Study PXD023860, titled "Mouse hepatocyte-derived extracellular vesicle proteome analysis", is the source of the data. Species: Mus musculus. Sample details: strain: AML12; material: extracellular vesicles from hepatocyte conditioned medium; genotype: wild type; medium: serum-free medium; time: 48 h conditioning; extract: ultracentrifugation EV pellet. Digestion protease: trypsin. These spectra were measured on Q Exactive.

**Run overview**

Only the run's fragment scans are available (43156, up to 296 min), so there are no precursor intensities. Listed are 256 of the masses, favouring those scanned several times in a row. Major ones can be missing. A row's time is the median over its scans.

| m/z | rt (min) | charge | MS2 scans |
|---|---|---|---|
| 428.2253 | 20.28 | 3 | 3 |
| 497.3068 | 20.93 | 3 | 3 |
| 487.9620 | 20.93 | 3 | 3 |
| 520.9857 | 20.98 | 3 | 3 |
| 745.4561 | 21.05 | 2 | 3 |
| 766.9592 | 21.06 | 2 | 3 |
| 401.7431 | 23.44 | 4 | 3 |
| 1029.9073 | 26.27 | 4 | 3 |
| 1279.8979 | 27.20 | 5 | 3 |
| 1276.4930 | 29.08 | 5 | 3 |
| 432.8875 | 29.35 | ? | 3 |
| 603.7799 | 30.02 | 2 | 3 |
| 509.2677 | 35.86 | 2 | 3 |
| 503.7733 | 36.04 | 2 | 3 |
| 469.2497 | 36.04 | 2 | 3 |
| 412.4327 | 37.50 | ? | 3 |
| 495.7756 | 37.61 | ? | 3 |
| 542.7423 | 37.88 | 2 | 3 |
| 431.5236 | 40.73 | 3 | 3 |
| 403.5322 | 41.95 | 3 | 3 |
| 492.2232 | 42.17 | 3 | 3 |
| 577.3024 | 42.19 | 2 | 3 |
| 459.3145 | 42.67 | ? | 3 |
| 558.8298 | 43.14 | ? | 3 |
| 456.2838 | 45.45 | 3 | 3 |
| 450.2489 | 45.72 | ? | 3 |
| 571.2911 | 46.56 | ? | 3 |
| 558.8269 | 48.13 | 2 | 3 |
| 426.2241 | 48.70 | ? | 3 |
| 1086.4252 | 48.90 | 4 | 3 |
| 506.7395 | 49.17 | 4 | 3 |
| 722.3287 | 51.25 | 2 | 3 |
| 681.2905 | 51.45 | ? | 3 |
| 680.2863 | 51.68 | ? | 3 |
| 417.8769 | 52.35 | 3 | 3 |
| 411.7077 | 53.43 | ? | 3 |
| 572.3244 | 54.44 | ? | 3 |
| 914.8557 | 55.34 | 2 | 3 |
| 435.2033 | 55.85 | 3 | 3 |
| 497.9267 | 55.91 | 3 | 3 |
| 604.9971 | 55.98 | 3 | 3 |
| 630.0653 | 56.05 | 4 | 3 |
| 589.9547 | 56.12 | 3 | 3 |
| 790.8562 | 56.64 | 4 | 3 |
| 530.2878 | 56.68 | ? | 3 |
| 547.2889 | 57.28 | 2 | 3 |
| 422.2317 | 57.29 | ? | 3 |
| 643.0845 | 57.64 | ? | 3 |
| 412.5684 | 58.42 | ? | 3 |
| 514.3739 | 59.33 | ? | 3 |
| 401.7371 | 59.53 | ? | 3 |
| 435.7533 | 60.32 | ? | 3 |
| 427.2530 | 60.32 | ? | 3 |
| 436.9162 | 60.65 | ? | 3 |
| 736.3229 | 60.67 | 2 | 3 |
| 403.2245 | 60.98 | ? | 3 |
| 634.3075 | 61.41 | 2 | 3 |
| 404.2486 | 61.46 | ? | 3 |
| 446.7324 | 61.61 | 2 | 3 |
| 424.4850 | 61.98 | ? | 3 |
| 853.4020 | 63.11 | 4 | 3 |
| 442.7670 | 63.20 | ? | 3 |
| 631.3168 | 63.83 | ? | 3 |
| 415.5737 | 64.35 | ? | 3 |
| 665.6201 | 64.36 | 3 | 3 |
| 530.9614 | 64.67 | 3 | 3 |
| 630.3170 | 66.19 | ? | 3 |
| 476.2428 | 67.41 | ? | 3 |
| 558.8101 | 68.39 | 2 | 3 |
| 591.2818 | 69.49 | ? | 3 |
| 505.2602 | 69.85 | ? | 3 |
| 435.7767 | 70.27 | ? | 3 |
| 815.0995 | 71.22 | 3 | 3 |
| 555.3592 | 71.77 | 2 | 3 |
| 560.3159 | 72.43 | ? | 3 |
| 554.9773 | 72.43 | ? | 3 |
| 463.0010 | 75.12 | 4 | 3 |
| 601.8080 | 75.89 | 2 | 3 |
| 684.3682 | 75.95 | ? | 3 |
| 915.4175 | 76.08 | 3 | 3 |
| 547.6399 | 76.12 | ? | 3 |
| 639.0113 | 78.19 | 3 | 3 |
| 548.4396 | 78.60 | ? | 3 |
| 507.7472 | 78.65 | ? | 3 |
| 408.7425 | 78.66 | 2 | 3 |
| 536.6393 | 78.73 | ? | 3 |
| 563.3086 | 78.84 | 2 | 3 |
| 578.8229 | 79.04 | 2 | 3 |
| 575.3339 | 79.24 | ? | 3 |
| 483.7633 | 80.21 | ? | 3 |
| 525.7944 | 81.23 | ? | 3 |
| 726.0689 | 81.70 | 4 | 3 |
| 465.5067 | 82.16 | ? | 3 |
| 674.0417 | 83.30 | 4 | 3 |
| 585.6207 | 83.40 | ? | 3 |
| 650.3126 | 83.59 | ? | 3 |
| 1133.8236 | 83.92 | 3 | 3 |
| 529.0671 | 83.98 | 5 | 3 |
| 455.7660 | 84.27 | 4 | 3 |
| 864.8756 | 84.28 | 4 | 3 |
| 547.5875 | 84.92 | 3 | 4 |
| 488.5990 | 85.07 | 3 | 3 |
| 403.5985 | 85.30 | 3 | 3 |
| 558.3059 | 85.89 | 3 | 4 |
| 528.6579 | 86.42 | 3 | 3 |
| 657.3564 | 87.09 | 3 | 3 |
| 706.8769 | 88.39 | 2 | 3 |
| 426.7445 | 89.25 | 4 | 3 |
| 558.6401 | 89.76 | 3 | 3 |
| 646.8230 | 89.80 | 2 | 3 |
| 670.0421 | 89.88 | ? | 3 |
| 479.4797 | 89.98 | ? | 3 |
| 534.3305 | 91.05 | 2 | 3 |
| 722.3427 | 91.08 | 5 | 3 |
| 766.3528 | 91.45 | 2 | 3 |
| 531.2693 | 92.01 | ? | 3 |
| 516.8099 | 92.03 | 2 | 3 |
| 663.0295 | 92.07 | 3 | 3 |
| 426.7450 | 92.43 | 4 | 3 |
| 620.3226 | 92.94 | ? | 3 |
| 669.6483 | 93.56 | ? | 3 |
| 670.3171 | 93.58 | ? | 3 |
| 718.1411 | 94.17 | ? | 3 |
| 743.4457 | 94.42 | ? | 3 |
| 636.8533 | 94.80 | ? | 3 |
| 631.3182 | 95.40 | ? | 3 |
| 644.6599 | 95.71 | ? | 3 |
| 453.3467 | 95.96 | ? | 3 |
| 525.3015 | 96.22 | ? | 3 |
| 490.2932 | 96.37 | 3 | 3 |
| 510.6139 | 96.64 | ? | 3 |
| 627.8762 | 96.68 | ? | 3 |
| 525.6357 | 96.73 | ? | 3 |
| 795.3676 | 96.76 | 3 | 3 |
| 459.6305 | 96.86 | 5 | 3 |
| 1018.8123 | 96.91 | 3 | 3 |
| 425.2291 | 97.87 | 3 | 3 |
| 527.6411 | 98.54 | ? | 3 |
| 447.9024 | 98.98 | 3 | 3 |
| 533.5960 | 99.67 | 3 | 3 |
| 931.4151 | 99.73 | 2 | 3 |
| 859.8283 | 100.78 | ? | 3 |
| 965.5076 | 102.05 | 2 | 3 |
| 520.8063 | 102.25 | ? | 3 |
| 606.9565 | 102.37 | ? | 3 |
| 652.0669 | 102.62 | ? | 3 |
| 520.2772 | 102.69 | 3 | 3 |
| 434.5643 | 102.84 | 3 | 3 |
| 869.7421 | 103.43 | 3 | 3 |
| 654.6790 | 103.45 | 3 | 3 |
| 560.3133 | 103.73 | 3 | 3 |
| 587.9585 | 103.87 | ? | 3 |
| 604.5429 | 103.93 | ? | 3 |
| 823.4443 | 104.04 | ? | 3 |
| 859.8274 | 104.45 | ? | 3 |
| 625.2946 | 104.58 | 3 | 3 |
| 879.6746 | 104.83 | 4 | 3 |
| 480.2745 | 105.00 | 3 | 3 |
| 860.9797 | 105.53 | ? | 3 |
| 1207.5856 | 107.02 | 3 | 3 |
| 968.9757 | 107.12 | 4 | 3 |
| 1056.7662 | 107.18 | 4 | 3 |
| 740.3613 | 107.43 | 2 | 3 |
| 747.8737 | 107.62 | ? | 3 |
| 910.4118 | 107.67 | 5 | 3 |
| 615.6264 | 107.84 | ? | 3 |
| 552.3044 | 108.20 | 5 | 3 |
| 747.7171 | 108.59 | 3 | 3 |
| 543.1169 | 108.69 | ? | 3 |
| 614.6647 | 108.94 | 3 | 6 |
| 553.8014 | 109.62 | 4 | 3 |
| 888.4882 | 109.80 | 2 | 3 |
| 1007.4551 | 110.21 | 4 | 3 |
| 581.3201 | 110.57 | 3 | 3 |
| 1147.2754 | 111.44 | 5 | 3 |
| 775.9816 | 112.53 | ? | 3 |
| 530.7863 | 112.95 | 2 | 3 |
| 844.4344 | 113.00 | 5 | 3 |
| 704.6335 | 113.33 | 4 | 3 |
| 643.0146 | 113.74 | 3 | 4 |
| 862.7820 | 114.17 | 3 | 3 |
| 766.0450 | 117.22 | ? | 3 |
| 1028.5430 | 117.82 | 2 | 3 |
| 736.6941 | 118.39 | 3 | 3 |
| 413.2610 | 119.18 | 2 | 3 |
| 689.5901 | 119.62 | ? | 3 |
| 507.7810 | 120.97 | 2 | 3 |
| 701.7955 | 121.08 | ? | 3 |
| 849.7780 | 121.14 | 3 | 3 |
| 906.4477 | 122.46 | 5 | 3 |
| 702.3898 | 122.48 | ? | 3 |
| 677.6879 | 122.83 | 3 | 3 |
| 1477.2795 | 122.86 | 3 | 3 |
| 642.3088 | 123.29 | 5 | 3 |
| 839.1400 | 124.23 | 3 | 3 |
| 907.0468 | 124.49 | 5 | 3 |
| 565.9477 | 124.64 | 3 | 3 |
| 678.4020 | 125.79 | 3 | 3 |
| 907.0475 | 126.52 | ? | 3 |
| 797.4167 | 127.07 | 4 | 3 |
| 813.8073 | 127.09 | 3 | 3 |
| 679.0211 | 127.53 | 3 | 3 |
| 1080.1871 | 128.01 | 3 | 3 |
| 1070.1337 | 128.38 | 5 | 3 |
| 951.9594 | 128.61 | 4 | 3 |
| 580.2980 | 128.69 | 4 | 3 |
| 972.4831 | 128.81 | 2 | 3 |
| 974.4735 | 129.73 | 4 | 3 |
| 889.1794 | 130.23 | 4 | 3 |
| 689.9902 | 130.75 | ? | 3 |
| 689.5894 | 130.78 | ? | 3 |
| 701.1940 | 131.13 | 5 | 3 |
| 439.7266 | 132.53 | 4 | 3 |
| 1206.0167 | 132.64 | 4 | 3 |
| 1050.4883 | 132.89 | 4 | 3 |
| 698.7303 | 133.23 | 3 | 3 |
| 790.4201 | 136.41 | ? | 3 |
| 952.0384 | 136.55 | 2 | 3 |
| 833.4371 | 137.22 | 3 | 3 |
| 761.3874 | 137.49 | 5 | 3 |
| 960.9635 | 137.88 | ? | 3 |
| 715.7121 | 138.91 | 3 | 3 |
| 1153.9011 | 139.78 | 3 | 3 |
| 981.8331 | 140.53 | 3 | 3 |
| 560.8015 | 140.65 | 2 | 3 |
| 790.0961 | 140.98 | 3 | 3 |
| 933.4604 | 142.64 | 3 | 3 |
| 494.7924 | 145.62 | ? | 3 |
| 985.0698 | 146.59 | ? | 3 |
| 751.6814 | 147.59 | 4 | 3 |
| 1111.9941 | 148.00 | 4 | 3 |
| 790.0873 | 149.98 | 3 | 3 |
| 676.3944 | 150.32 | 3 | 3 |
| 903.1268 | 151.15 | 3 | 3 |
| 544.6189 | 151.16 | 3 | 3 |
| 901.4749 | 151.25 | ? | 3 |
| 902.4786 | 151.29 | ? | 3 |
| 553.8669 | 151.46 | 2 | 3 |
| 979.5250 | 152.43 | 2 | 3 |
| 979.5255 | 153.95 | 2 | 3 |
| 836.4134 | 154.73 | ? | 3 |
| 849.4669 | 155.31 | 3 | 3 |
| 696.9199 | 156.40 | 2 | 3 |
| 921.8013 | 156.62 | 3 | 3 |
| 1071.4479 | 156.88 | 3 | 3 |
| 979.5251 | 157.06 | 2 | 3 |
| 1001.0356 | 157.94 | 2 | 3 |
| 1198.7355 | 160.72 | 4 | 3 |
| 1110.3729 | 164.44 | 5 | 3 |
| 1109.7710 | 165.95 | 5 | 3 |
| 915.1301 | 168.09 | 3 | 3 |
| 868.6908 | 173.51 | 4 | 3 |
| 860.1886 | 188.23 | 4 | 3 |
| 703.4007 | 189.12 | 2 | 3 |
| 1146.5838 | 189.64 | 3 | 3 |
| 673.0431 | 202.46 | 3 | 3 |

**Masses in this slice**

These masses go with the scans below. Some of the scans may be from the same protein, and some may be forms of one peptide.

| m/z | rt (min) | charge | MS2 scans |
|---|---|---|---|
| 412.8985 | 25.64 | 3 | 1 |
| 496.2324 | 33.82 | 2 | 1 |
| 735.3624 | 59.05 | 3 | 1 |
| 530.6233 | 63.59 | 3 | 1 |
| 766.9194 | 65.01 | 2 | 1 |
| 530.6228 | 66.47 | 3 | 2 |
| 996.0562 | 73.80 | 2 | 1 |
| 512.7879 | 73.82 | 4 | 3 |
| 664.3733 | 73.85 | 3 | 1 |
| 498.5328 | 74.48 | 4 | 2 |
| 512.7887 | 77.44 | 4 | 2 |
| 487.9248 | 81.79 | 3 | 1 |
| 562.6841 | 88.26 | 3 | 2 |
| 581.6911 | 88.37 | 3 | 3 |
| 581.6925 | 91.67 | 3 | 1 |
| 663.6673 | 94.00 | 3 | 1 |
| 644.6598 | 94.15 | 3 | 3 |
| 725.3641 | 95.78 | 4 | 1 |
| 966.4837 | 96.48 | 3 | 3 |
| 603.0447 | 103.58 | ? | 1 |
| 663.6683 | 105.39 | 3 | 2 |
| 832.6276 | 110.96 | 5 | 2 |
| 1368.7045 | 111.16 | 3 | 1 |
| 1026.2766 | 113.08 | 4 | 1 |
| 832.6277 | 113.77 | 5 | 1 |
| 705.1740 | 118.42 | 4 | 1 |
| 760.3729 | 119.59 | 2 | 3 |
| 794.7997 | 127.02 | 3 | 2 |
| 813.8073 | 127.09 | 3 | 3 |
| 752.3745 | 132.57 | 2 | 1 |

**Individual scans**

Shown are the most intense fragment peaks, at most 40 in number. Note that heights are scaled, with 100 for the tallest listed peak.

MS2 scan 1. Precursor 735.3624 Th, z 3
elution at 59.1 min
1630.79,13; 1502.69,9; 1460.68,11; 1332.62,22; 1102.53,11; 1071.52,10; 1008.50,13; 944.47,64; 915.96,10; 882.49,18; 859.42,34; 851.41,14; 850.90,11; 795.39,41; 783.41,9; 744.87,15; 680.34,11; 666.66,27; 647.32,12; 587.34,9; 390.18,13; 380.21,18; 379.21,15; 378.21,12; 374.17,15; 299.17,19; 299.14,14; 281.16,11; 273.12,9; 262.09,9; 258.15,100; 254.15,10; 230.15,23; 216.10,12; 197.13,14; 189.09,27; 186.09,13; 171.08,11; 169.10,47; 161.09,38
Annotation: y3 at 258.15, y17++ at 944.47, internal PA at 169.10, y14++ at 795.39, y2 at 161.09, y15++ at 859.42, b2 at 189.09, internal TK at 230.15, internal QGL at 299.17, b4 at 374.17, y13++ at 744.87, b3-H2O at 299.14, y15-NH3++ isotope at 851.41, y18++ at 1008.50, internal QG at 186.09, internal C(+57.02)TK at 390.18, y6 at 647.32, internal SQ at 216.10, y12++ at 680.34, y15-NH3++ at 850.90, b2-H2O at 171.08, p++ at 1102.53, y16++ at 915.96, internal SQG at 273.12, internal C(+57.02)T at 262.09
Suggested sequence: TSQGLQTEQRADLEC(+57.02)TKPAA (prob. 0.99)
Protein: Complement C3 (C3, P01027)

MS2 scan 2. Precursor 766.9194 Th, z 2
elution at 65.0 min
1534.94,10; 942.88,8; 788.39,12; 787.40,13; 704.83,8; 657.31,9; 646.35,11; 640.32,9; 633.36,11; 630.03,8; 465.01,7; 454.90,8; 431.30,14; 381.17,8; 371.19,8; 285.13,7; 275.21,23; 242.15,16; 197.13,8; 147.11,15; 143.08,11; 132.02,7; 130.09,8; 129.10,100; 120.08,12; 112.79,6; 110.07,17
Annotation: y1-H2O at 129.10, y2 at 275.21, Imm-H at 110.07, b3 at 242.15, y1 at 147.11, y4 at 431.30, b7 at 787.40, Imm-F at 120.08, y11++ at 646.35, y6 at 633.36, b2 at 143.08, b6 at 640.32, y1-NH3 at 130.09, internal HF at 285.13
Suggested sequence: AAVFNHFISDGVKK (prob. 0.99)
Protein: Complement C3 (C3, P01027)

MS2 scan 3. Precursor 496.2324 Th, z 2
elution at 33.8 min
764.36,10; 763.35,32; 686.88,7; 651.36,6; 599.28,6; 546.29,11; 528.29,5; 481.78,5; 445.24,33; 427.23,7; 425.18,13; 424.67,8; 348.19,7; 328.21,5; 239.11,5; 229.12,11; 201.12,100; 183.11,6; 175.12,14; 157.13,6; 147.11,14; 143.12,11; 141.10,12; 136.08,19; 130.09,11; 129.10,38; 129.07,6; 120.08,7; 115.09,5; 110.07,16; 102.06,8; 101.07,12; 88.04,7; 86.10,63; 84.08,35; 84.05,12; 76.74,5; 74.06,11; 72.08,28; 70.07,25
Annotation: a2 at 201.12, Imm-L/I at 86.10, y1-H2O at 129.10, Imm-K-NH3 at 84.08, y5 at 445.24, y8 at 763.35, Imm-P at 70.07, y1 at 147.11, y1-NH3 at 130.09, y6 at 546.29, b2 at 229.12, Imm-T at 74.06, a1 at 88.04, y5-H2O at 427.23, y4 at 348.19
Suggested sequence: DIGC(+57.02)TPGSGK (prob. 0.99)
Protein: Complement C3 (C3, P01027)

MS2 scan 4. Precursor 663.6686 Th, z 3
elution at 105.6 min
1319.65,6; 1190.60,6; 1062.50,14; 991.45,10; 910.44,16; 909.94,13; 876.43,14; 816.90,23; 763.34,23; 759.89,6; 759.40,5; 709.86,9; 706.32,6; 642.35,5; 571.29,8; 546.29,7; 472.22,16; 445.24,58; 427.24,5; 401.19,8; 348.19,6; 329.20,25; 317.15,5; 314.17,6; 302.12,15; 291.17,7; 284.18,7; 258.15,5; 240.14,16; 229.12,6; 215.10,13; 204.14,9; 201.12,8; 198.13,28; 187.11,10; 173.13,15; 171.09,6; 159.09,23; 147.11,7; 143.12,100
Compared with scan 3, this peptide measures about 997.53 Da heavier. The peaks in common include scan 3's y1, y4, y5, y6 and y8.
Annotation: a1 at 143.12, y5 at 445.24, a2 at 329.20, y16++ at 816.90, y8 at 763.34, Imm-W at 159.09, y17++ isotope at 910.44, internal EK-H2O at 240.14, b3 at 472.22, internal WD at 302.12, y9 at 876.43, y11 at 1062.50, internal DV at 215.10, y17++ at 909.94, y2-NH3 at 187.11, y10 at 991.45, y2 at 204.14, y14++ at 709.86, internal WDV at 401.19, internal VE-CO at 201.12, b4 at 571.29, y6 at 546.29, y1 at 147.11, y3 at 291.17, internal DVV at 314.17, y15++ isotope at 759.89, y13 at 1319.65, y12 at 1190.60, y7 at 706.32, internal VE at 229.12, y4 at 348.19, y15++ at 759.40, internal EK at 258.15, y5-H2O at 427.24, b11++ at 642.35
Suggested sequence: (+57.02)-IWDVVEKADIGC(+57.02)TPGSGK (prob. 0.90)
Protein: Complement C3 (C3, P01027)

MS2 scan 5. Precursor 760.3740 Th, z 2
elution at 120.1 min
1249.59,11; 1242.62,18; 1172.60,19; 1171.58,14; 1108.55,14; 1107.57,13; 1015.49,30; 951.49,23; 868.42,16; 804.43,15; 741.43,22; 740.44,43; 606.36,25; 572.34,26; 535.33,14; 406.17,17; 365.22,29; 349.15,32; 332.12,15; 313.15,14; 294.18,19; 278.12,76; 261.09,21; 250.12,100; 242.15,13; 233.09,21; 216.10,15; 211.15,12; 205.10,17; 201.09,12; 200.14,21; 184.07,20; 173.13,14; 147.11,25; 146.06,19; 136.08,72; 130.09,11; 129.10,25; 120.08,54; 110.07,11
Annotation: a2 at 250.12, b2 at 278.12, Imm-Y at 136.08, Imm-F at 120.08, b3 at 349.15, y9 at 1015.49, y3 at 365.22, y1-H2O at 129.10, y6 at 606.36, y1 at 147.11, y9-CH4SO at 951.49, b2-NH3 at 261.09, y2 at 294.18, y12 at 1242.62, b4 at 406.17, y8 at 868.42, b3-NH3 at 332.12, y8-CH4SO at 804.43, y11 at 1171.58, y5 at 535.33, internal AGL at 242.15, y1-NH3 at 130.09
Suggested sequence: NYAGVFM(+15.99)DAGLAFK (prob. 0.99)
Protein: Complement C3 (C3, P01027)

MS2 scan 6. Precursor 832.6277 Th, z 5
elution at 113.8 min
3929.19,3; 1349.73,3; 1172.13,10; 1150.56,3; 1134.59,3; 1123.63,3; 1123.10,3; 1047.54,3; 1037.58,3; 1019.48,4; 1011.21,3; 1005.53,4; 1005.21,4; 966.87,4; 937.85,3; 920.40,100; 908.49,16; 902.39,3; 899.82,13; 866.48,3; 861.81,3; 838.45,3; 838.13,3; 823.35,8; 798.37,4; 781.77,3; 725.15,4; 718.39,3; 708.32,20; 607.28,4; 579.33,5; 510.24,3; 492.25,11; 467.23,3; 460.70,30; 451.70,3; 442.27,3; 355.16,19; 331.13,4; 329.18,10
Annotation: y8 at 920.40, y8++ at 460.70, y6 at 708.32, internal PAAD at 355.16, b8 at 908.49, b26+++ at 899.82, y4 at 492.25, b3 at 329.18, b22++ at 1172.13, y7 at 823.35, b5 at 579.33, internal SDQ at 331.13, y9 at 1019.48, y5 at 607.28, y9++ at 510.24, internal HTLD at 467.23, b30+++ at 1047.54, b4 at 442.27, b22+++ at 781.77, y8-H2O++ at 451.70, y8-H2O at 902.39, b10 at 1134.59
Suggested sequence: (+57.02)-TVAIHTLDPEKLGQGGVQKVDVPAADLSDQVPDTDSETR (prob. 0.40)
Protein: Complement C3 (C3, P01027), if the peptide is right

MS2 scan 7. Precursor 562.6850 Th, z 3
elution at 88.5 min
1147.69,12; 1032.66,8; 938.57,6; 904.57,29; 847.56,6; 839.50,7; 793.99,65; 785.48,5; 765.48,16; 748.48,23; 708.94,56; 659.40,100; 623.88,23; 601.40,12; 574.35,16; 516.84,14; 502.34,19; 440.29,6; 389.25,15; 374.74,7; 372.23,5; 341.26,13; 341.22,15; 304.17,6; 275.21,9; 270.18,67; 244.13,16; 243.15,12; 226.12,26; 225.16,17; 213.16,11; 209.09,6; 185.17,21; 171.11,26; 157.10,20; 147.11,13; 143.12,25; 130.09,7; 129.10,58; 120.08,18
Annotation: y12++ at 659.40, b3 at 270.18, y15++ at 793.99, a2 at 129.10, y13++ at 708.94, y8 at 904.57, internal GL at 171.11, internal GL-CO at 143.12, y6 at 748.48, y11++ at 623.88, internal LV-CO at 185.17, b2 at 157.10, y4 at 502.34, Imm-F at 120.08, y10++ at 574.35, y14++ at 765.48, internal DK at 244.13, y3 at 389.25, internal GLVA at 341.22, y9++ at 516.84, y1 at 147.11, y5 at 601.40, y10 at 1147.69, internal NK at 243.15, internal LV at 213.16, y2 at 275.21, y9 at 1032.66, y1-NH3 at 130.09, b9 at 839.50, y6++ at 374.74, b5 at 440.29, b10 at 938.57, internal GVF at 304.17, y3-NH3 at 372.23, y15-NH3++ at 785.48
Suggested sequence: VGLVAVDKGVFVLNKK (prob. 0.99)
Protein: Complement C3 (C3, P01027)

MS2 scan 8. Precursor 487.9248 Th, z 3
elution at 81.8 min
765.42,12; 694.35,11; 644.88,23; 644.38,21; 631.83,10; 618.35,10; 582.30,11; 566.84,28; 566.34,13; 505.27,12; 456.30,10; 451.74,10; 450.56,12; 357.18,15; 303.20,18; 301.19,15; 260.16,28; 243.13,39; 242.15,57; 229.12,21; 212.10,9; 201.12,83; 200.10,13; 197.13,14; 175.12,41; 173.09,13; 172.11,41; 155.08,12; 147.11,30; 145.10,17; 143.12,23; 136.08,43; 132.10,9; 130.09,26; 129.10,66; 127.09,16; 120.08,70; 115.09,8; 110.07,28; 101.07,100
Annotation: a1 at 101.07, Imm-F at 120.08, y1-H2O at 129.10, a2 at 172.11, y1 at 147.11, Imm-H at 110.07, y1-NH3 at 130.09, y3 at 303.20, b2 at 200.10, y5 at 505.27, y7 at 765.42, y10++ at 582.30, y8++ at 451.74, y11++ at 631.83, y6 at 618.35
Suggested sequence: (+57.02)-AAVFNHFISDGVK (prob. 0.70)
Protein: Complement C3 (C3, P01027), if the peptide is right

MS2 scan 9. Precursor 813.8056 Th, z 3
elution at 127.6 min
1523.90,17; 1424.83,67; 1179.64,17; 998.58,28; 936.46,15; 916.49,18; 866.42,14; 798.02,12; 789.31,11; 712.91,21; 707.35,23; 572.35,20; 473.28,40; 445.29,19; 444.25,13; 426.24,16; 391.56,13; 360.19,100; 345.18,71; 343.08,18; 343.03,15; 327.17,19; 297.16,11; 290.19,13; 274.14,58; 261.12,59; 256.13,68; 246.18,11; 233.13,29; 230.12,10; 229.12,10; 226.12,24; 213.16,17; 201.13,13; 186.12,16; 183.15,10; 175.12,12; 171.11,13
Annotation: internal VPY at 360.19, b4 at 345.18, b3-H2O at 256.13, y12 at 1424.83, internal PY at 261.12, b3 at 274.14, internal PYVI at 473.28, internal PY-CO at 233.13, y17++ at 998.58, y12++ at 712.91, internal PYVIV at 572.35, b4-H2O at 327.17, y8 at 916.49, y13 at 1523.90, internal VI at 213.16, b5-H2O at 426.24, b5 at 444.25, internal VA at 171.11, internal EV-CO at 201.13, y2 at 246.18, internal EV at 229.12
Suggested sequence: SSVAVPYVIVPLK(+57.02)IGQQEVEVK (prob. 0.35)
Protein: Complement C3 (C3, P01027), if the peptide is right

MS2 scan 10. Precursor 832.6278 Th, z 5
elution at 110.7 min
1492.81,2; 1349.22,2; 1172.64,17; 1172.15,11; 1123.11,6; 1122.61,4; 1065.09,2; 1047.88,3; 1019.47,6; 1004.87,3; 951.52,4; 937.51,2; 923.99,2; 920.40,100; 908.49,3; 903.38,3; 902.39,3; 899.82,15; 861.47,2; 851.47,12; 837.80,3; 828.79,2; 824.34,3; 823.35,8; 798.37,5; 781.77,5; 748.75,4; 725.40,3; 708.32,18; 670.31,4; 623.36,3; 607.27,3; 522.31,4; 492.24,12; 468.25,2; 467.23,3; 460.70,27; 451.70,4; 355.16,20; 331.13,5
Annotation: y8 at 920.40, y8++ at 460.70, internal PAAD at 355.16, y6 at 708.32, b22++ isotope at 1172.64, b26+++ at 899.82, b8 at 851.47, y4 at 492.24, b22++ at 1172.15, y7 at 823.35, y9 at 1019.47, b21++ isotope at 1123.11, internal SDQ at 331.13, b22+++ at 781.77, b21++ at 1122.61, y8-H2O++ at 451.70, b21+++ at 748.75, b5 at 522.31, b18++ at 951.52, b29+++ at 1004.87, y8-H2O at 902.39, internal HTLD at 467.23, y5 at 607.27, b6 at 623.36, b24+++ at 837.80, y8-NH3 at 903.38, b25+++ at 861.47, b20++ at 1065.09, b26++ at 1349.22, b27+++ at 937.51, internal PAADL at 468.25
Suggested sequence: TVAIHTLDPEK(+57.02)LGQGGVQKVDVPAADLSDQVPDTDSETR (prob. 0.20) or TVAIHTLDPE(+57.02)KLGQGGVQKVDVPAADLSDQVPDTDSETR (prob. 0.05) or TVAIHTLDPEKLGQGGVQK(+57.02)VDVPAADLSDQVPDTDSETR (prob. 0.05)
The peaks do not settle the modification site.
Protein: Complement C3 (C3, P01027), if the peptide is right

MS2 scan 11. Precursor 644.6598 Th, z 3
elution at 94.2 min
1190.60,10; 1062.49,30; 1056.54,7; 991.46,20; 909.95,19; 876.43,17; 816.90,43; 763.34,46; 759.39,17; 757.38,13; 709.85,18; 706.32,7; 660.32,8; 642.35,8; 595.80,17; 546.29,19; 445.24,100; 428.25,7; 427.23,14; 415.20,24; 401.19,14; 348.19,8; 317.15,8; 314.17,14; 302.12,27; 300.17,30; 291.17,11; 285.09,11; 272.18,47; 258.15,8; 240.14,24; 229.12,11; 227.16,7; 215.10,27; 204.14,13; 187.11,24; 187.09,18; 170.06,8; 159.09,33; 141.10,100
Against scan 4, the neutral mass is about 57.03 Da lighter. Shared peaks include scan 4's y9, y10, y11, y12, y14++, y15++, y16++ and y17++. Moved by the same mass: that scan's b3 to 415.20.
Annotation: y5 at 445.24, a2 at 272.18, y8 at 763.34, y16++ at 816.90, Imm-W at 159.09, y11 at 1062.49, b2 at 300.17, internal WD at 302.12, internal DV at 215.10, internal EK-H2O at 240.14, b3 at 415.20, y2-NH3 at 187.11, y10 at 991.46, y17++ at 909.95, y6 at 546.29, y14++ at 709.85, y9 at 876.43, y15++ at 759.39, y12++ at 595.80, y5-H2O at 427.23, internal DVV at 314.17, internal WDV at 401.19, y2 at 204.14, y3 at 291.17, internal VE at 229.12, y12 at 1190.60, y4 at 348.19, y13++ at 660.32, internal EK at 258.15, y7 at 706.32, internal VEKA at 428.25, b9 at 1056.54
Suggested sequence: IWDVVEKADIGC(+57.02)TPGSGK (prob. 0.99)
Protein: Complement C3 (C3, P01027)

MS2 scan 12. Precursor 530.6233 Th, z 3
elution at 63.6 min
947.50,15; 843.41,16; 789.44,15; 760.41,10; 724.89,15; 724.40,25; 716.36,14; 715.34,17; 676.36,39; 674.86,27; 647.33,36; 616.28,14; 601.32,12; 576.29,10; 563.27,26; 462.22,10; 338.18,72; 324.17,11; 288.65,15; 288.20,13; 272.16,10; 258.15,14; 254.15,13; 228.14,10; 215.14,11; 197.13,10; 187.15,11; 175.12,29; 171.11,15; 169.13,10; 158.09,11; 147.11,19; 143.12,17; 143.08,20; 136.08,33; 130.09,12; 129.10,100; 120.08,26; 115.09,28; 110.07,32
Annotation: y1-H2O at 129.10, Imm-H at 110.07, a2 at 115.09, y11++ at 674.86, Imm-F at 120.08, y12++ at 724.40, b2 at 143.08, y1 at 147.11, y1-NH3 at 130.09, y10++ at 601.32
Suggested sequence: AAVFNH(+57.02)FISDGVKK (prob. 0.15) or AAVFNHFISDGVK(+57.02)K (prob. 0.15)
The peaks do not settle the modification site.
Protein: Complement C3 (C3, P01027), if the peptide is right

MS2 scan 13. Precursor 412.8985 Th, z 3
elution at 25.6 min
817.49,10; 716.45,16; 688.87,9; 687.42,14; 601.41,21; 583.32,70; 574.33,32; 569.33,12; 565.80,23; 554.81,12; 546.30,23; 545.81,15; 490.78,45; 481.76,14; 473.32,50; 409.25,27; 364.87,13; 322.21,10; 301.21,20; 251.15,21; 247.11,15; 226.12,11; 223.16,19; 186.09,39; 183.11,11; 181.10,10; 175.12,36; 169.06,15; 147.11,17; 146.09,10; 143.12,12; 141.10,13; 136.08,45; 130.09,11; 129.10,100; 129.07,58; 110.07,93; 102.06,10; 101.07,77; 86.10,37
Annotation: y1-H2O at 129.10, a2 at 101.07, y10++ at 583.32, b2 at 129.07, y4 at 473.32, Imm-Y at 136.08, y8++ at 490.78, internal GQ at 186.09, Imm-L/I at 86.10, y7++ at 409.25, y9-NH3++ at 546.30, y5 at 601.41, y5++ at 301.21, y1 at 147.11, y6 at 716.45, y9-H2O++ at 545.81, y9++ at 554.81, y1-NH3 at 130.09, y7 at 817.49
Suggested sequence: AGQYTDKGLRK (prob. 0.99)
Protein: Complement C3 (C3, P01027)

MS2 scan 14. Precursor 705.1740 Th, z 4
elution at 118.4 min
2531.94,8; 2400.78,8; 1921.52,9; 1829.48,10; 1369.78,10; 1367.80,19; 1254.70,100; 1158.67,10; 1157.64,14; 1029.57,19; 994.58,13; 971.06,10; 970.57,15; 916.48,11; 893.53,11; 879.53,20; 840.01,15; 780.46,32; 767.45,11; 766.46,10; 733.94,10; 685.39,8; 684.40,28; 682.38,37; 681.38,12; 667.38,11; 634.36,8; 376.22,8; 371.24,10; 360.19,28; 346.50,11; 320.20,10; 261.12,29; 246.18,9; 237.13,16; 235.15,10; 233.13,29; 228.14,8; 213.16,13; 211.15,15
Annotation: b8 at 780.46, y12++ at 684.40, internal VPY at 360.19, b9 at 879.53, y9 at 1029.57, y12 at 1367.80, b2 at 211.15, y15++ at 840.01, y10 at 1157.64, y8 at 916.48, y13++ at 733.94, y2 at 246.18, internal YVI at 376.22
Suggested sequence: IPPKSSVAVPYVIVPLKIGQQEVEVK (prob. 0.90)
Protein: Complement C3 (C3, P01027)

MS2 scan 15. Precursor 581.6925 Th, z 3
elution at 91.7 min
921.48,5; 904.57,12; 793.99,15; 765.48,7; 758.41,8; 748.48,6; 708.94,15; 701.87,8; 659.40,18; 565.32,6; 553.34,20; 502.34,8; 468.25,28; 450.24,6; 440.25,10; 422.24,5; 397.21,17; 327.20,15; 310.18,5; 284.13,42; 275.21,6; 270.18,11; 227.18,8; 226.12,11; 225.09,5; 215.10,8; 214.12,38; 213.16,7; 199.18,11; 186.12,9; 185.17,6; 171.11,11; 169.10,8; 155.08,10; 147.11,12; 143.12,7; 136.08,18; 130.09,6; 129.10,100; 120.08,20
Against scan 7, this peptide measures about 57.02 Da heavier. Shared peaks include scan 7's y2, y4, y6, y8, y12++, y13++, y14++ and y15++. Moved by the same mass: that scan's b2 to 214.12, b3 to 327.20.
Annotation: a1 at 129.10, b2 at 214.12, Imm-F at 120.08, y12++ at 659.40, y13++ at 708.94, b3 at 327.20, y15++ at 793.99, y1 at 147.11, y8 at 904.57, internal GL at 171.11, internal GLV at 270.18, b9-NH3++ at 440.25, a2 at 186.12, y4 at 502.34, internal VD at 215.10, internal GL-CO at 143.12, internal LV at 213.16, y14++ at 765.48, y6 at 748.48, y1-NH3 at 130.09, y2 at 275.21, internal LV-CO at 185.17
Suggested sequence: (+57.02)-VGLVAVDKGVFVLNKK (prob. 0.85)
Protein: Complement C3 (C3, P01027)

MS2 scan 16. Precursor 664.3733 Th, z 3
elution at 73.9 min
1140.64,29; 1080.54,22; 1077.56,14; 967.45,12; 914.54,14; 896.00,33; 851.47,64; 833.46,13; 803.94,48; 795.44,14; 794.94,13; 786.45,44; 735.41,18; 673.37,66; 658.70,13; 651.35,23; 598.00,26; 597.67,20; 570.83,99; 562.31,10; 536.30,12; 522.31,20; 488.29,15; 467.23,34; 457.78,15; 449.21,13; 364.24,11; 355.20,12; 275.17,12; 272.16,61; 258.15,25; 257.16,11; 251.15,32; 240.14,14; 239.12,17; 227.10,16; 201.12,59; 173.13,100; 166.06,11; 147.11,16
Annotation: a2 at 173.13, y11++ at 570.83, y7 at 673.37, b8 at 851.47, b3 at 272.16, b2 at 201.12, y15++ at 803.94, y8 at 786.45, internal HTLD at 467.23, y17++ at 896.00, internal IH at 251.15, y11 at 1140.64, y17+++ isotope at 598.00, y2-NH3 at 258.15, y17+++ at 597.67, b5 at 522.31, y14++ at 735.41, internal HT at 239.12, internal PE at 227.10, y1 at 147.11, y9++ at 457.78, y5 at 488.29, y9 at 914.54, b10 at 1077.56, y15-H2O++ isotope at 795.44, y15-H2O++ at 794.94, p-NH3+++ at 658.70, b8-H2O at 833.46, y2 at 275.17, internal PEK at 355.20, y2-H2O at 257.16, y11-NH3++ at 562.31
Suggested sequence: TVAIHTLDPEKLGQGGVQK (prob. 0.99)
Protein: Complement C3 (C3, P01027)

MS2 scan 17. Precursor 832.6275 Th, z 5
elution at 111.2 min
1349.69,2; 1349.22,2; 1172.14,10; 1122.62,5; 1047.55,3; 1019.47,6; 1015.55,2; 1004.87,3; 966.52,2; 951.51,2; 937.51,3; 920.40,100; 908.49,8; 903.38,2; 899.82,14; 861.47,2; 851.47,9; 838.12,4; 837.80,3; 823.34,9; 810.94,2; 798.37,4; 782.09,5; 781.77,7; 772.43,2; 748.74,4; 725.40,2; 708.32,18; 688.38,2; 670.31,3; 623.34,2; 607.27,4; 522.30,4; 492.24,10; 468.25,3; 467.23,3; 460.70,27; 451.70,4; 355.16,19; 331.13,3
Annotation: nothing assigned
Suggested sequence: unassigned

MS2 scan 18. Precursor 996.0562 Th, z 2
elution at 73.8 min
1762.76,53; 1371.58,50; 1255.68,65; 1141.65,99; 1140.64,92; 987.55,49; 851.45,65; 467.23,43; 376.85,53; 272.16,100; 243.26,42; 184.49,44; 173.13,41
Same neutral mass as scan 16, at another charge and at about the same time. Recurring here: that scan's b3, b8 and y11.
Annotation: b3 at 272.16, y11 at 1140.64, y12 at 1255.68, b8 at 851.45, p-NH3++ at 987.55, internal HTLD at 467.23, a2 at 173.13
Suggested sequence: TVAIHTLDPEKLGQGGVQK (prob. 0.60)
Protein: Complement C3 (C3, P01027), if the peptide is right

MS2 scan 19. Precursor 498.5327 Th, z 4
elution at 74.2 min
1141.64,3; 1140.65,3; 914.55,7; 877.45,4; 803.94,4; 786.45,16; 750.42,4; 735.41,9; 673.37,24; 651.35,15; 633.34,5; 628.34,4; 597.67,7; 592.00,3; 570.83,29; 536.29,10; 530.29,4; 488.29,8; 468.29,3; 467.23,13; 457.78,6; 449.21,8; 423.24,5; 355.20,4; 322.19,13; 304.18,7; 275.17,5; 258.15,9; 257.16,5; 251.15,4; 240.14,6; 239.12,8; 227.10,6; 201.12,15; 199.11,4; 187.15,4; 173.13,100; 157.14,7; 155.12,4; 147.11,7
Same neutral mass as scan 16, at another charge and at about the same time. Recurring here: scan 16's y8, y9, y9++, y11, y11++, y14++, y15++ and y17+++.
Annotation: a2 at 173.13, y11++ at 570.83, y7 at 673.37, y8 at 786.45, b2 at 201.12, internal HTLD at 467.23, internal AIH at 322.19, y15+++ at 536.29, y14++ at 735.41, y2-NH3 at 258.15, y5 at 488.29, internal HT at 239.12, y1 at 147.11, y17+++ at 597.67, y9 at 914.55, y9++ at 457.78, internal PE at 227.10, internal AIHT at 423.24, y2 at 275.17, y2-H2O at 257.16, internal IH at 251.15, y12++ at 628.34, internal PEK at 355.20, y15++ at 803.94, internal PE-CO at 199.11, y11 at 1140.65
Suggested sequence: TVAIHTLDPEKLGQGGVQK (prob. 0.99)
Protein: Complement C3 (C3, P01027)

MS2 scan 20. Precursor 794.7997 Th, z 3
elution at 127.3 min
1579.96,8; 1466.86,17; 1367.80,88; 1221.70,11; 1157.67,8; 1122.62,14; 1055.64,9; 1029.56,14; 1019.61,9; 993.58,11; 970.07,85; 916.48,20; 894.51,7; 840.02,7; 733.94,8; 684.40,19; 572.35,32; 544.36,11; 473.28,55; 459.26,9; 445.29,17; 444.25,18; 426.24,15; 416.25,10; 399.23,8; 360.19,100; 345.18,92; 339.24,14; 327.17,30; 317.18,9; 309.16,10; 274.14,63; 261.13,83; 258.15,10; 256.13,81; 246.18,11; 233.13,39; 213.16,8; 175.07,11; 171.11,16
Compared with scan 14, the neutral mass is about 435.29 Da lighter. Shared peaks include that scan's y2, y8, y9, y10, y12, y12++, y13++ and y15++. Moved by the same mass: that scan's b9 to 444.25 (b5 here).
Annotation: internal VPY at 360.19, b4 at 345.18, y12 at 1367.80, y17++ at 970.07, internal PY at 261.13, b3-H2O at 256.13, b3 at 274.14, internal PYVI at 473.28, internal PY-CO at 233.13, internal PYVIV at 572.35, b4-H2O at 327.17, y8 at 916.48, y12++ at 684.40, b5 at 444.25, y13 at 1466.86, internal VA at 171.11, b5-H2O at 426.24, y9 at 1029.56, internal PLK at 339.24, b2 at 175.07, y2 at 246.18, a5 at 416.25, internal SVA at 258.15, a4 at 317.18, internal VPYV at 459.26, y18++ at 1019.61, y14 at 1579.96, internal VI at 213.16, y10 at 1157.67, y13++ at 733.94, y15++ at 840.02
Suggested sequence: SSVAVPYVIVPLKIGQQEVEVK (prob. 0.99)
Protein: Complement C3 (C3, P01027)

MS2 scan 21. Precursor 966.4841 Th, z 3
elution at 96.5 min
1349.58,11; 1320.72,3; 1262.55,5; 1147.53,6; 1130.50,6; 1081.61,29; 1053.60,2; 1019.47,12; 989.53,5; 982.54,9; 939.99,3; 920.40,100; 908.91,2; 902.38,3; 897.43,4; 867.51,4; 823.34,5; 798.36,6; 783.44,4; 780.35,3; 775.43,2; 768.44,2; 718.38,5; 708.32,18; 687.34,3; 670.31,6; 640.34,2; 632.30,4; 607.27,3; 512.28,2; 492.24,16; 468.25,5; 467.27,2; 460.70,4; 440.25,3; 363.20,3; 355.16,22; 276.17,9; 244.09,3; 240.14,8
Annotation: y8 at 920.40, b11 at 1081.61, internal PAAD at 355.16, y6 at 708.32, y4 at 492.24, y9 at 1019.47, y12 at 1349.58, y2 at 276.17, b10 at 982.54, internal PAA at 240.14, y10 at 1147.53, y10-NH3 at 1130.50, internal PAADL at 468.25, b15++ at 718.38, b20++ at 989.53, y11 at 1262.55, y7 at 823.34, y8++ at 460.70, b9 at 867.51, b19++ at 939.99, y8-H2O at 902.38, y5 at 607.27, b14 at 1320.72, y14-H2O++ at 780.35, internal DQ at 244.09, b6 at 512.28, b8 at 768.44, b7 at 640.34, y17++ at 908.91
Suggested sequence: LGQGGVQKVDVPAADLSDQVPDTDSETR (prob. 0.99)
Protein: Complement C3 (C3, P01027)

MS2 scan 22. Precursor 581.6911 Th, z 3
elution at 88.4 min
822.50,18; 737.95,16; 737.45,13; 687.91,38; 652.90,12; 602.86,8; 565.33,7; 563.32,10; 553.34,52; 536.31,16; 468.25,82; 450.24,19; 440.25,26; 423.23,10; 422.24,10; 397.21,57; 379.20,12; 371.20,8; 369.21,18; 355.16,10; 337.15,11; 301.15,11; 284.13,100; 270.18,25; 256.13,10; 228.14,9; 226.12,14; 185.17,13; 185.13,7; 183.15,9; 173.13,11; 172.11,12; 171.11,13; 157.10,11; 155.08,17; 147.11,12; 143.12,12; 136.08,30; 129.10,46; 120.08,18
Annotation: a2 at 129.10, y12++ at 687.91, b3 at 270.18, Imm-F at 120.08, y15++ at 822.50, y13++ isotope at 737.95, y13++ at 737.45, y1 at 147.11, b2 at 157.10, internal DKG at 301.15, y10++ at 602.86
Suggested sequence: VGLVAVDKGVFVLNK(+57.02)K (prob. 0.20) or VGLVAVDK(+57.02)GVFVLNKK (prob. 0.15)
The peaks do not settle the modification site.
Protein: Complement C3 (C3, P01027), if the peptide is right

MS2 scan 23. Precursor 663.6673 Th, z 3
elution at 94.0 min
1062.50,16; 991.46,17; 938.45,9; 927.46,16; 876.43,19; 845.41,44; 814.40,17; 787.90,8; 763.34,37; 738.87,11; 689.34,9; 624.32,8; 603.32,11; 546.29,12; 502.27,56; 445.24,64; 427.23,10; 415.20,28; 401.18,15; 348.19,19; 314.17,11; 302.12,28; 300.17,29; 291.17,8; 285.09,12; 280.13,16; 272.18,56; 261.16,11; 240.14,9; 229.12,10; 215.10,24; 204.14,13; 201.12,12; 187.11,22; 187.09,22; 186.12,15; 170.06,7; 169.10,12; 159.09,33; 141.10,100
Same precursor as scan 4, but 12 min earlier. A modification may sit on another residue here, which would move the fragments between the two sites. Shared peaks include that scan's y3, y4, y5, y6, y8, y9, y10 and y11.
Annotation: y5 at 445.24, a2 at 272.18, y16++ at 845.41, y8 at 763.34, Imm-W at 159.09, b2 at 300.17, b3 at 415.20, internal WD at 302.12, internal DV at 215.10, y2-NH3 at 187.11, y4 at 348.19, y9 at 876.43, y10 at 991.46, y11 at 1062.50, y2-H2O at 186.12, internal WDV at 401.18, y2 at 204.14, y6 at 546.29, internal VE-CO at 201.12, internal DVV at 314.17, y5-H2O at 427.23, internal VE at 229.12, y17++ at 938.45, y3 at 291.17, y15++ at 787.90
Suggested sequence: IWDVVEK(+57.02)ADIGC(+57.02)TPGSGK (prob. 0.60) or IWDVVE(+57.02)KADIGC(+57.02)TPGSGK (prob. 0.10)
The peaks do not settle the modification site.
Protein: Complement C3 (C3, P01027), if the peptide is right

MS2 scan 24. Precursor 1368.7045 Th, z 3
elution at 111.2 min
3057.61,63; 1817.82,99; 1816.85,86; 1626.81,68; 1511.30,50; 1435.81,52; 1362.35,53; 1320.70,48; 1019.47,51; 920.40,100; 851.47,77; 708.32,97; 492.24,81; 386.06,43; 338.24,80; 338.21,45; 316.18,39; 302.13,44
Annotation: y8 at 920.40, y6 at 708.32, y17 at 1816.85, y4 at 492.24, b8 at 851.47, p-NH3+++ at 1362.35, y9 at 1019.47, b26++ at 1320.70
Suggested sequence: TVAIHTLDPEKLGQGGVQKVDVPAADLSDQVPDTDSETR isolated at M+2 (prob. 0.50) or TVAIHTLDPEKLGQGGVQKVDVPAADLSDQ(+0.98)VPDTDSETR isolated at M+1 (prob. 0.05)
Either deamidation, or the instrument picked a heavier isotope.
Protein: Complement C3 (C3, P01027), if the peptide is right

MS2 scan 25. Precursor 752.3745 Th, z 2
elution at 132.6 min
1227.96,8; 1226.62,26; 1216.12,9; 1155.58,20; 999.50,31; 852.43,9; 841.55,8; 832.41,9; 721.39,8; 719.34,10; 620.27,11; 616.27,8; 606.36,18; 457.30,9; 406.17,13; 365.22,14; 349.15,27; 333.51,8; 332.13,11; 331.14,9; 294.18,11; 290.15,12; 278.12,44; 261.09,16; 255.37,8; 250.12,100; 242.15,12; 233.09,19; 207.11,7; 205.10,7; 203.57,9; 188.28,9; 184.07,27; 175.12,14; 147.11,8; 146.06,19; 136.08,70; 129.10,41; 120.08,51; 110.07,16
Compared with scan 5, the neutral mass is about 16.00 Da lighter. Shared peaks include scan 5's b2, b3, b4, y1, y2, y3 and y6. Shifted by that mass: scan 5's y8 to 852.43, y9 to 999.50, y11 to 1155.58, y12 to 1226.62.
Annotation: a2 at 250.12, Imm-Y at 136.08, Imm-F at 120.08, b2 at 278.12, y1-H2O at 129.10, y9 at 999.50, b3 at 349.15, y12 at 1226.62, y11 at 1155.58, y6 at 606.36, b2-NH3 at 261.09, y3 at 365.22, b4 at 406.17, internal AGL at 242.15, y2 at 294.18, b3-NH3 at 332.13, b3-H2O at 331.14, y8 at 852.43, y1 at 147.11, y7 at 721.39
Suggested sequence: NYAGVFMDAGLAFK (prob. 0.99)
Protein: Complement C3 (C3, P01027)

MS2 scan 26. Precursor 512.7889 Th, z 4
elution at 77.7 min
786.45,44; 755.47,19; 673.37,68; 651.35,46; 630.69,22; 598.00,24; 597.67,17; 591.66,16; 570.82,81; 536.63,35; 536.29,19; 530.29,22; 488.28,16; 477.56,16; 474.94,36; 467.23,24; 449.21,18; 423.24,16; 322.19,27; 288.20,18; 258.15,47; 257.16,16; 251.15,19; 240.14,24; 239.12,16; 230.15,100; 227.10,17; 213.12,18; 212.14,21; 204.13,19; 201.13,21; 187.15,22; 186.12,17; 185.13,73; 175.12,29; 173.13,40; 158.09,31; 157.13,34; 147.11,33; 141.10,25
Annotation: y11++ at 570.82, y7 at 673.37, y2-NH3 at 258.15, y8 at 786.45, a2 at 173.13, y1 at 147.11, b2 at 201.13, y2-H2O at 257.16
Suggested sequence: TVAIH(+57.02)TLDPEKLGQGGVQK (prob. 0.20) or (+57.02)-TVAIHTLDPEKLGQGGVQK (prob. 0.10)
The peaks do not settle the modification site.
Protein: Complement C3 (C3, P01027), if the peptide is right

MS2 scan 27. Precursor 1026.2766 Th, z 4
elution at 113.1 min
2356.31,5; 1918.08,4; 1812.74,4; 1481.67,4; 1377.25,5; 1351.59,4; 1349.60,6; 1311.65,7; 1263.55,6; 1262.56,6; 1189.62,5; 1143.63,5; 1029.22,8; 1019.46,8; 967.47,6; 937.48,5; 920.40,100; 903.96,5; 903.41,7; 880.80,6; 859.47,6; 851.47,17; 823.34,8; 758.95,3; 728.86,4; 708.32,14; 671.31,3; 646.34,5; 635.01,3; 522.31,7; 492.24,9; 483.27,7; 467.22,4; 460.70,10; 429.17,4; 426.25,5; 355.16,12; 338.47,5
Against scan 21, this peptide measures about 1204.65 Da heavier. Recurring here: scan 21's y4, y6, y7, y8, y8++, y9, y11 and y12.
Annotation: y8 at 920.40, b8 at 851.47, y6 at 708.32, internal PAAD at 355.16, y8++ at 460.70, y4 at 492.24, y7 at 823.34, y9 at 1019.46, b5 at 522.31, y12 at 1349.60, b26+++ at 880.80, y11 at 1262.56, b22++ at 1143.63, b27++ at 1377.25, internal PDTD at 429.17, internal HTLD at 467.22
Suggested sequence: TVAIHTLDPEKLGQGGVQKVDVPAADLSDQVPDTDSETR (prob. 0.90)
Protein: Complement C3 (C3, P01027)

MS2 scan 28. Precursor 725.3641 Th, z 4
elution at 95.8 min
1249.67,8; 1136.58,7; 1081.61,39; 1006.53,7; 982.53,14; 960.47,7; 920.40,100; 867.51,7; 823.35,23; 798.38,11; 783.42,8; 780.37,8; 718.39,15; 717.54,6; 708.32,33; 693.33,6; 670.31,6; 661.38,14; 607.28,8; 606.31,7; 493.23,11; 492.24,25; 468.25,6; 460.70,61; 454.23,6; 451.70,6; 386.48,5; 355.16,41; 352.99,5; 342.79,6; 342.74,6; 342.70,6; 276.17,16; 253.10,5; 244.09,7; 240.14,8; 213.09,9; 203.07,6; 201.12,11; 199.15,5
Annotation: y8 at 920.40, y8++ at 460.70, internal PAAD at 355.16, b11 at 1081.61, y6 at 708.32, y4 at 492.24, y7 at 823.35, y2 at 276.17, b15++ at 718.39, b10 at 982.53, internal LS at 201.12, internal PD at 213.09, internal PAA at 240.14, b13 at 1249.67, internal DQ at 244.09, b9 at 867.51, internal PAADL at 468.25, y8-H2O++ at 451.70, internal SD at 203.07
Suggested sequence: LGQGGVQKVDVPAADLSDQVPDTDSETR isolated at M+1 (prob. 0.90)
Protein: Complement C3 (C3, P01027)

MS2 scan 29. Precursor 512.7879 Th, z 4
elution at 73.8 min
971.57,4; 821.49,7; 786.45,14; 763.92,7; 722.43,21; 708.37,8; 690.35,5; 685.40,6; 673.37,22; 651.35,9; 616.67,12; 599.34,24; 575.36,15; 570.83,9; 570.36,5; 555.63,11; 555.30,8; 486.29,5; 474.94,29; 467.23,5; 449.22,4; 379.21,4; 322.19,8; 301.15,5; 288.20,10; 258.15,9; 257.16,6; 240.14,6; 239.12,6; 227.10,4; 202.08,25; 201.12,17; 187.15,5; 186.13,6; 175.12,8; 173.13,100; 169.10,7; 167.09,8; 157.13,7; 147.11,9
Annotation: a2 at 173.13, y11++ at 599.34, y7 at 673.37, b2 at 201.12, y8 at 786.45, y17+++ at 616.67, y15+++ isotope at 555.63, y2-NH3 at 258.15, y1 at 147.11, internal AIH at 322.19, y15+++ at 555.30, y14++ at 763.92, internal HT at 239.12, y2-H2O at 257.16, internal HTLD at 467.23, y9++ at 486.29, y9 at 971.57, internal PE at 227.10
Suggested sequence: TVAIHTLDPEK(+57.02)LGQGGVQK (prob. 0.40)
Protein: Complement C3 (C3, P01027), if the peptide is right

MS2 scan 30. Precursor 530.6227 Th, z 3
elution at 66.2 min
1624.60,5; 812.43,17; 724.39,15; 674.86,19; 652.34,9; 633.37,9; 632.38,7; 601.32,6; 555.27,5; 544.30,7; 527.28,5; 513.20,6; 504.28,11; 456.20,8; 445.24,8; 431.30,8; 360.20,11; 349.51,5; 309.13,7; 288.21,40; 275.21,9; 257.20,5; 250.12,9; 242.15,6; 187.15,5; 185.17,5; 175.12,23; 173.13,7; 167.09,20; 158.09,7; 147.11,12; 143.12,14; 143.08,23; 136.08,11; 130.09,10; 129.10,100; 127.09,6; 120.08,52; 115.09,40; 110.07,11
Compared with scan 2, this peptide measures about 57.02 Da heavier. Recurring here: that scan's b2, b3, y1, y2, y4 and y6. Shifted by that mass, divided by the ion's charge: scan 2's y11++ to 674.86.
Annotation: y1-H2O at 129.10, Imm-F at 120.08, a2 at 115.09, b2 at 143.08, y11++ at 674.86, y12++ at 724.39, y1 at 147.11, Imm-H at 110.07, y1-NH3 at 130.09, y2 at 275.21, y6 at 633.37, y4 at 431.30, internal FNH(+57.02) at 456.20, y9++ at 544.30, y10++ at 601.32, b3 at 242.15, y2-H2O at 257.20, internal VFNH(+57.02) at 555.27
Suggested sequence: AAVFNH(+57.02)FISDGVKK (prob. 0.70)
Protein: Complement C3 (C3, P01027), if the peptide is right

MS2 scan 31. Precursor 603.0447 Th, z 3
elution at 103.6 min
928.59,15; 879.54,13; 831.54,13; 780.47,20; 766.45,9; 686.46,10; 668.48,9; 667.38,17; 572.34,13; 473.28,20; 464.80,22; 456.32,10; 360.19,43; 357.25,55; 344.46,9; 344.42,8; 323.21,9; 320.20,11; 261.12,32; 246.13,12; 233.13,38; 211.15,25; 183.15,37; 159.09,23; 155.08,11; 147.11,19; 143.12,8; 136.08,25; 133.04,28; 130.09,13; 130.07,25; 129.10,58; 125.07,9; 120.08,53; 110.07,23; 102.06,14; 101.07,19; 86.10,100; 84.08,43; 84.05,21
Relative to scan 14, this peptide measures about 1010.55 Da lighter. Shared peaks include that scan's b2, b8 and b9. Shifted by that mass: scan 14's y12 to 357.25 (y3 here).
Annotation: Imm-L/I at 86.10, y1-H2O at 129.10, y3 at 357.25, Imm-K-NH3 at 84.08, internal VPY at 360.19, a2 at 183.15, Imm-Y at 136.08, b2 at 211.15, y8++ at 464.80, b8 at 780.47, internal PYVI at 473.28, y1 at 147.11, y8 at 928.59, y7 at 831.54, y1-NH3 at 130.09, b9 at 879.54, y4 at 456.32, internal PPK at 323.21, y6 at 668.48
Suggested sequence: IPPKSSVAVPYVIVPLK (prob. 0.99)
Protein: Complement C3 (C3, P01027)

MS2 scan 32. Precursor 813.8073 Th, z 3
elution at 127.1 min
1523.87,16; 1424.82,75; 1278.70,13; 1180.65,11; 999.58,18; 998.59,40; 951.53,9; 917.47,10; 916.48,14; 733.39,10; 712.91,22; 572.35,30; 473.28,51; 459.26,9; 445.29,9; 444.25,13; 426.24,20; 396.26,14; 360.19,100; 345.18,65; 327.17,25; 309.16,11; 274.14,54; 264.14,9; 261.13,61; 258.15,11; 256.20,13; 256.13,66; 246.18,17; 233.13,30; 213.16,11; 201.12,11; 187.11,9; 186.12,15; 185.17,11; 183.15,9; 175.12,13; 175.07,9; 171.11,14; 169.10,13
Annotation: internal VPY at 360.19, y12 at 1424.82, b3-H2O at 256.13, b4 at 345.18, internal PY at 261.13, b3 at 274.14, internal PYVI at 473.28, y17++ at 998.59, internal PYVIV at 572.35, internal PY-CO at 233.13, b4-H2O at 327.17, y12++ at 712.91, b5-H2O at 426.24, y2 at 246.18, internal VA at 171.11, internal PLK(+57.02) at 396.26, y8 at 916.48, b5 at 444.25, internal SV-H2O at 169.10, internal SVA at 258.15, internal VI at 213.16, internal VI-CO at 185.17, b2 at 175.07, internal SV at 187.11
Suggested sequence: SSVAVPYVIVPLK(+57.02)IGQQEVEVK (prob. 0.30)
Protein: Complement C3 (C3, P01027), if the peptide is right

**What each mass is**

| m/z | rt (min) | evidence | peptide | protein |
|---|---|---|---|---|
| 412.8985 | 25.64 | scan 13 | AGQYTDKGLRK | C3 |
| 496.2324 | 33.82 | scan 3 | DIGC(+57.02)TPGSGK | C3 |
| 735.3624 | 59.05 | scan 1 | TSQGLQTEQRADLEC(+57.02)TKPAA | C3 |
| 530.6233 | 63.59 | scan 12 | AAVFNH(+57.02)FISDGVKK (only a guess) | C3, if the peptide is right |
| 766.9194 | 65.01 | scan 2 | AAVFNHFISDGVKK | C3 |
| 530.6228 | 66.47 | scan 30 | AAVFNH(+57.02)FISDGVKK (uncertain) | C3, if the peptide is right |
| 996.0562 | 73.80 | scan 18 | TVAIHTLDPEKLGQGGVQK (uncertain) | C3, if the peptide is right |
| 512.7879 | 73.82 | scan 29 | TVAIHTLDPEK(+57.02)LGQGGVQK (only a guess) | C3, if the peptide is right |
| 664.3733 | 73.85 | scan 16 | TVAIHTLDPEKLGQGGVQK | C3 |
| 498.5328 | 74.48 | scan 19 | TVAIHTLDPEKLGQGGVQK | C3 |
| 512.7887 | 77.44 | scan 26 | TVAIH(+57.02)TLDPEKLGQGGVQK (only a guess) | C3, if the peptide is right |
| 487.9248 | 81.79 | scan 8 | (+57.02)-AAVFNHFISDGVK (uncertain) | C3, if the peptide is right |
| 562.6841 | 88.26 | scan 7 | VGLVAVDKGVFVLNKK | C3 |
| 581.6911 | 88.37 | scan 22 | VGLVAVDKGVFVLNK(+57.02)K (only a guess) | C3, if the peptide is right |
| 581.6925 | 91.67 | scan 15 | (+57.02)-VGLVAVDKGVFVLNKK | C3 |
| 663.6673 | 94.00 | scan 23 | IWDVVEK(+57.02)ADIGC(+57.02)TPGSGK (uncertain) | C3, if the peptide is right |
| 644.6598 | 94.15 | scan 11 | IWDVVEKADIGC(+57.02)TPGSGK | C3 |
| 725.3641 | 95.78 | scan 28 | LGQGGVQKVDVPAADLSDQVPDTDSETR isolated at M+1 | C3 |
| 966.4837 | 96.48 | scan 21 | LGQGGVQKVDVPAADLSDQVPDTDSETR | C3 |
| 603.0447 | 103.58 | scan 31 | IPPKSSVAVPYVIVPLK | C3 |
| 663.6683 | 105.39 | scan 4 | (+57.02)-IWDVVEKADIGC(+57.02)TPGSGK | C3 |
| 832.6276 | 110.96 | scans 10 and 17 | TVAIHTLDPEK(+57.02)LGQGGVQKVDVPAADLSDQVPDTDSETR (only a guess) | C3, if the peptide is right |
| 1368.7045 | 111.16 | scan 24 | TVAIHTLDPEKLGQGGVQKVDVPAADLSDQVPDTDSETR isolated at M+2 (uncertain) | C3, if the peptide is right |
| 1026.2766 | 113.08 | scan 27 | TVAIHTLDPEKLGQGGVQKVDVPAADLSDQVPDTDSETR | C3 |
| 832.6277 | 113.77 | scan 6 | (+57.02)-TVAIHTLDPEKLGQGGVQKVDVPAADLSDQVPDTDSETR (only a guess) | C3, if the peptide is right |
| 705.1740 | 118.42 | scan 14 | IPPKSSVAVPYVIVPLKIGQQEVEVK | C3 |
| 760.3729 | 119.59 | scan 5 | NYAGVFM(+15.99)DAGLAFK | C3 |
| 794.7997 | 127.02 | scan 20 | SSVAVPYVIVPLKIGQQEVEVK | C3 |
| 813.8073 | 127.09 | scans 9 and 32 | SSVAVPYVIVPLK(+57.02)IGQQEVEVK (only a guess) | C3, if the peptide is right |
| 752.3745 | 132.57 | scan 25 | NYAGVFMDAGLAFK | C3 |

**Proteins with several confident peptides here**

- Scans 1, 2, 3, 4, 5, 7, 11, 13, 14, 15, 16, 19, 20, 21, 25, 27, 28 and 31: 13 peptides of Complement C3 (C3, P01027). These scans cover residues 592-607, 615-666, 682-692, 888-927 and 941-979 of its 1663 residues. Scans 6, 8, 9, 10, 12, 18, 22, 23, 24, 26, 29, 30 and 32 may belong here too.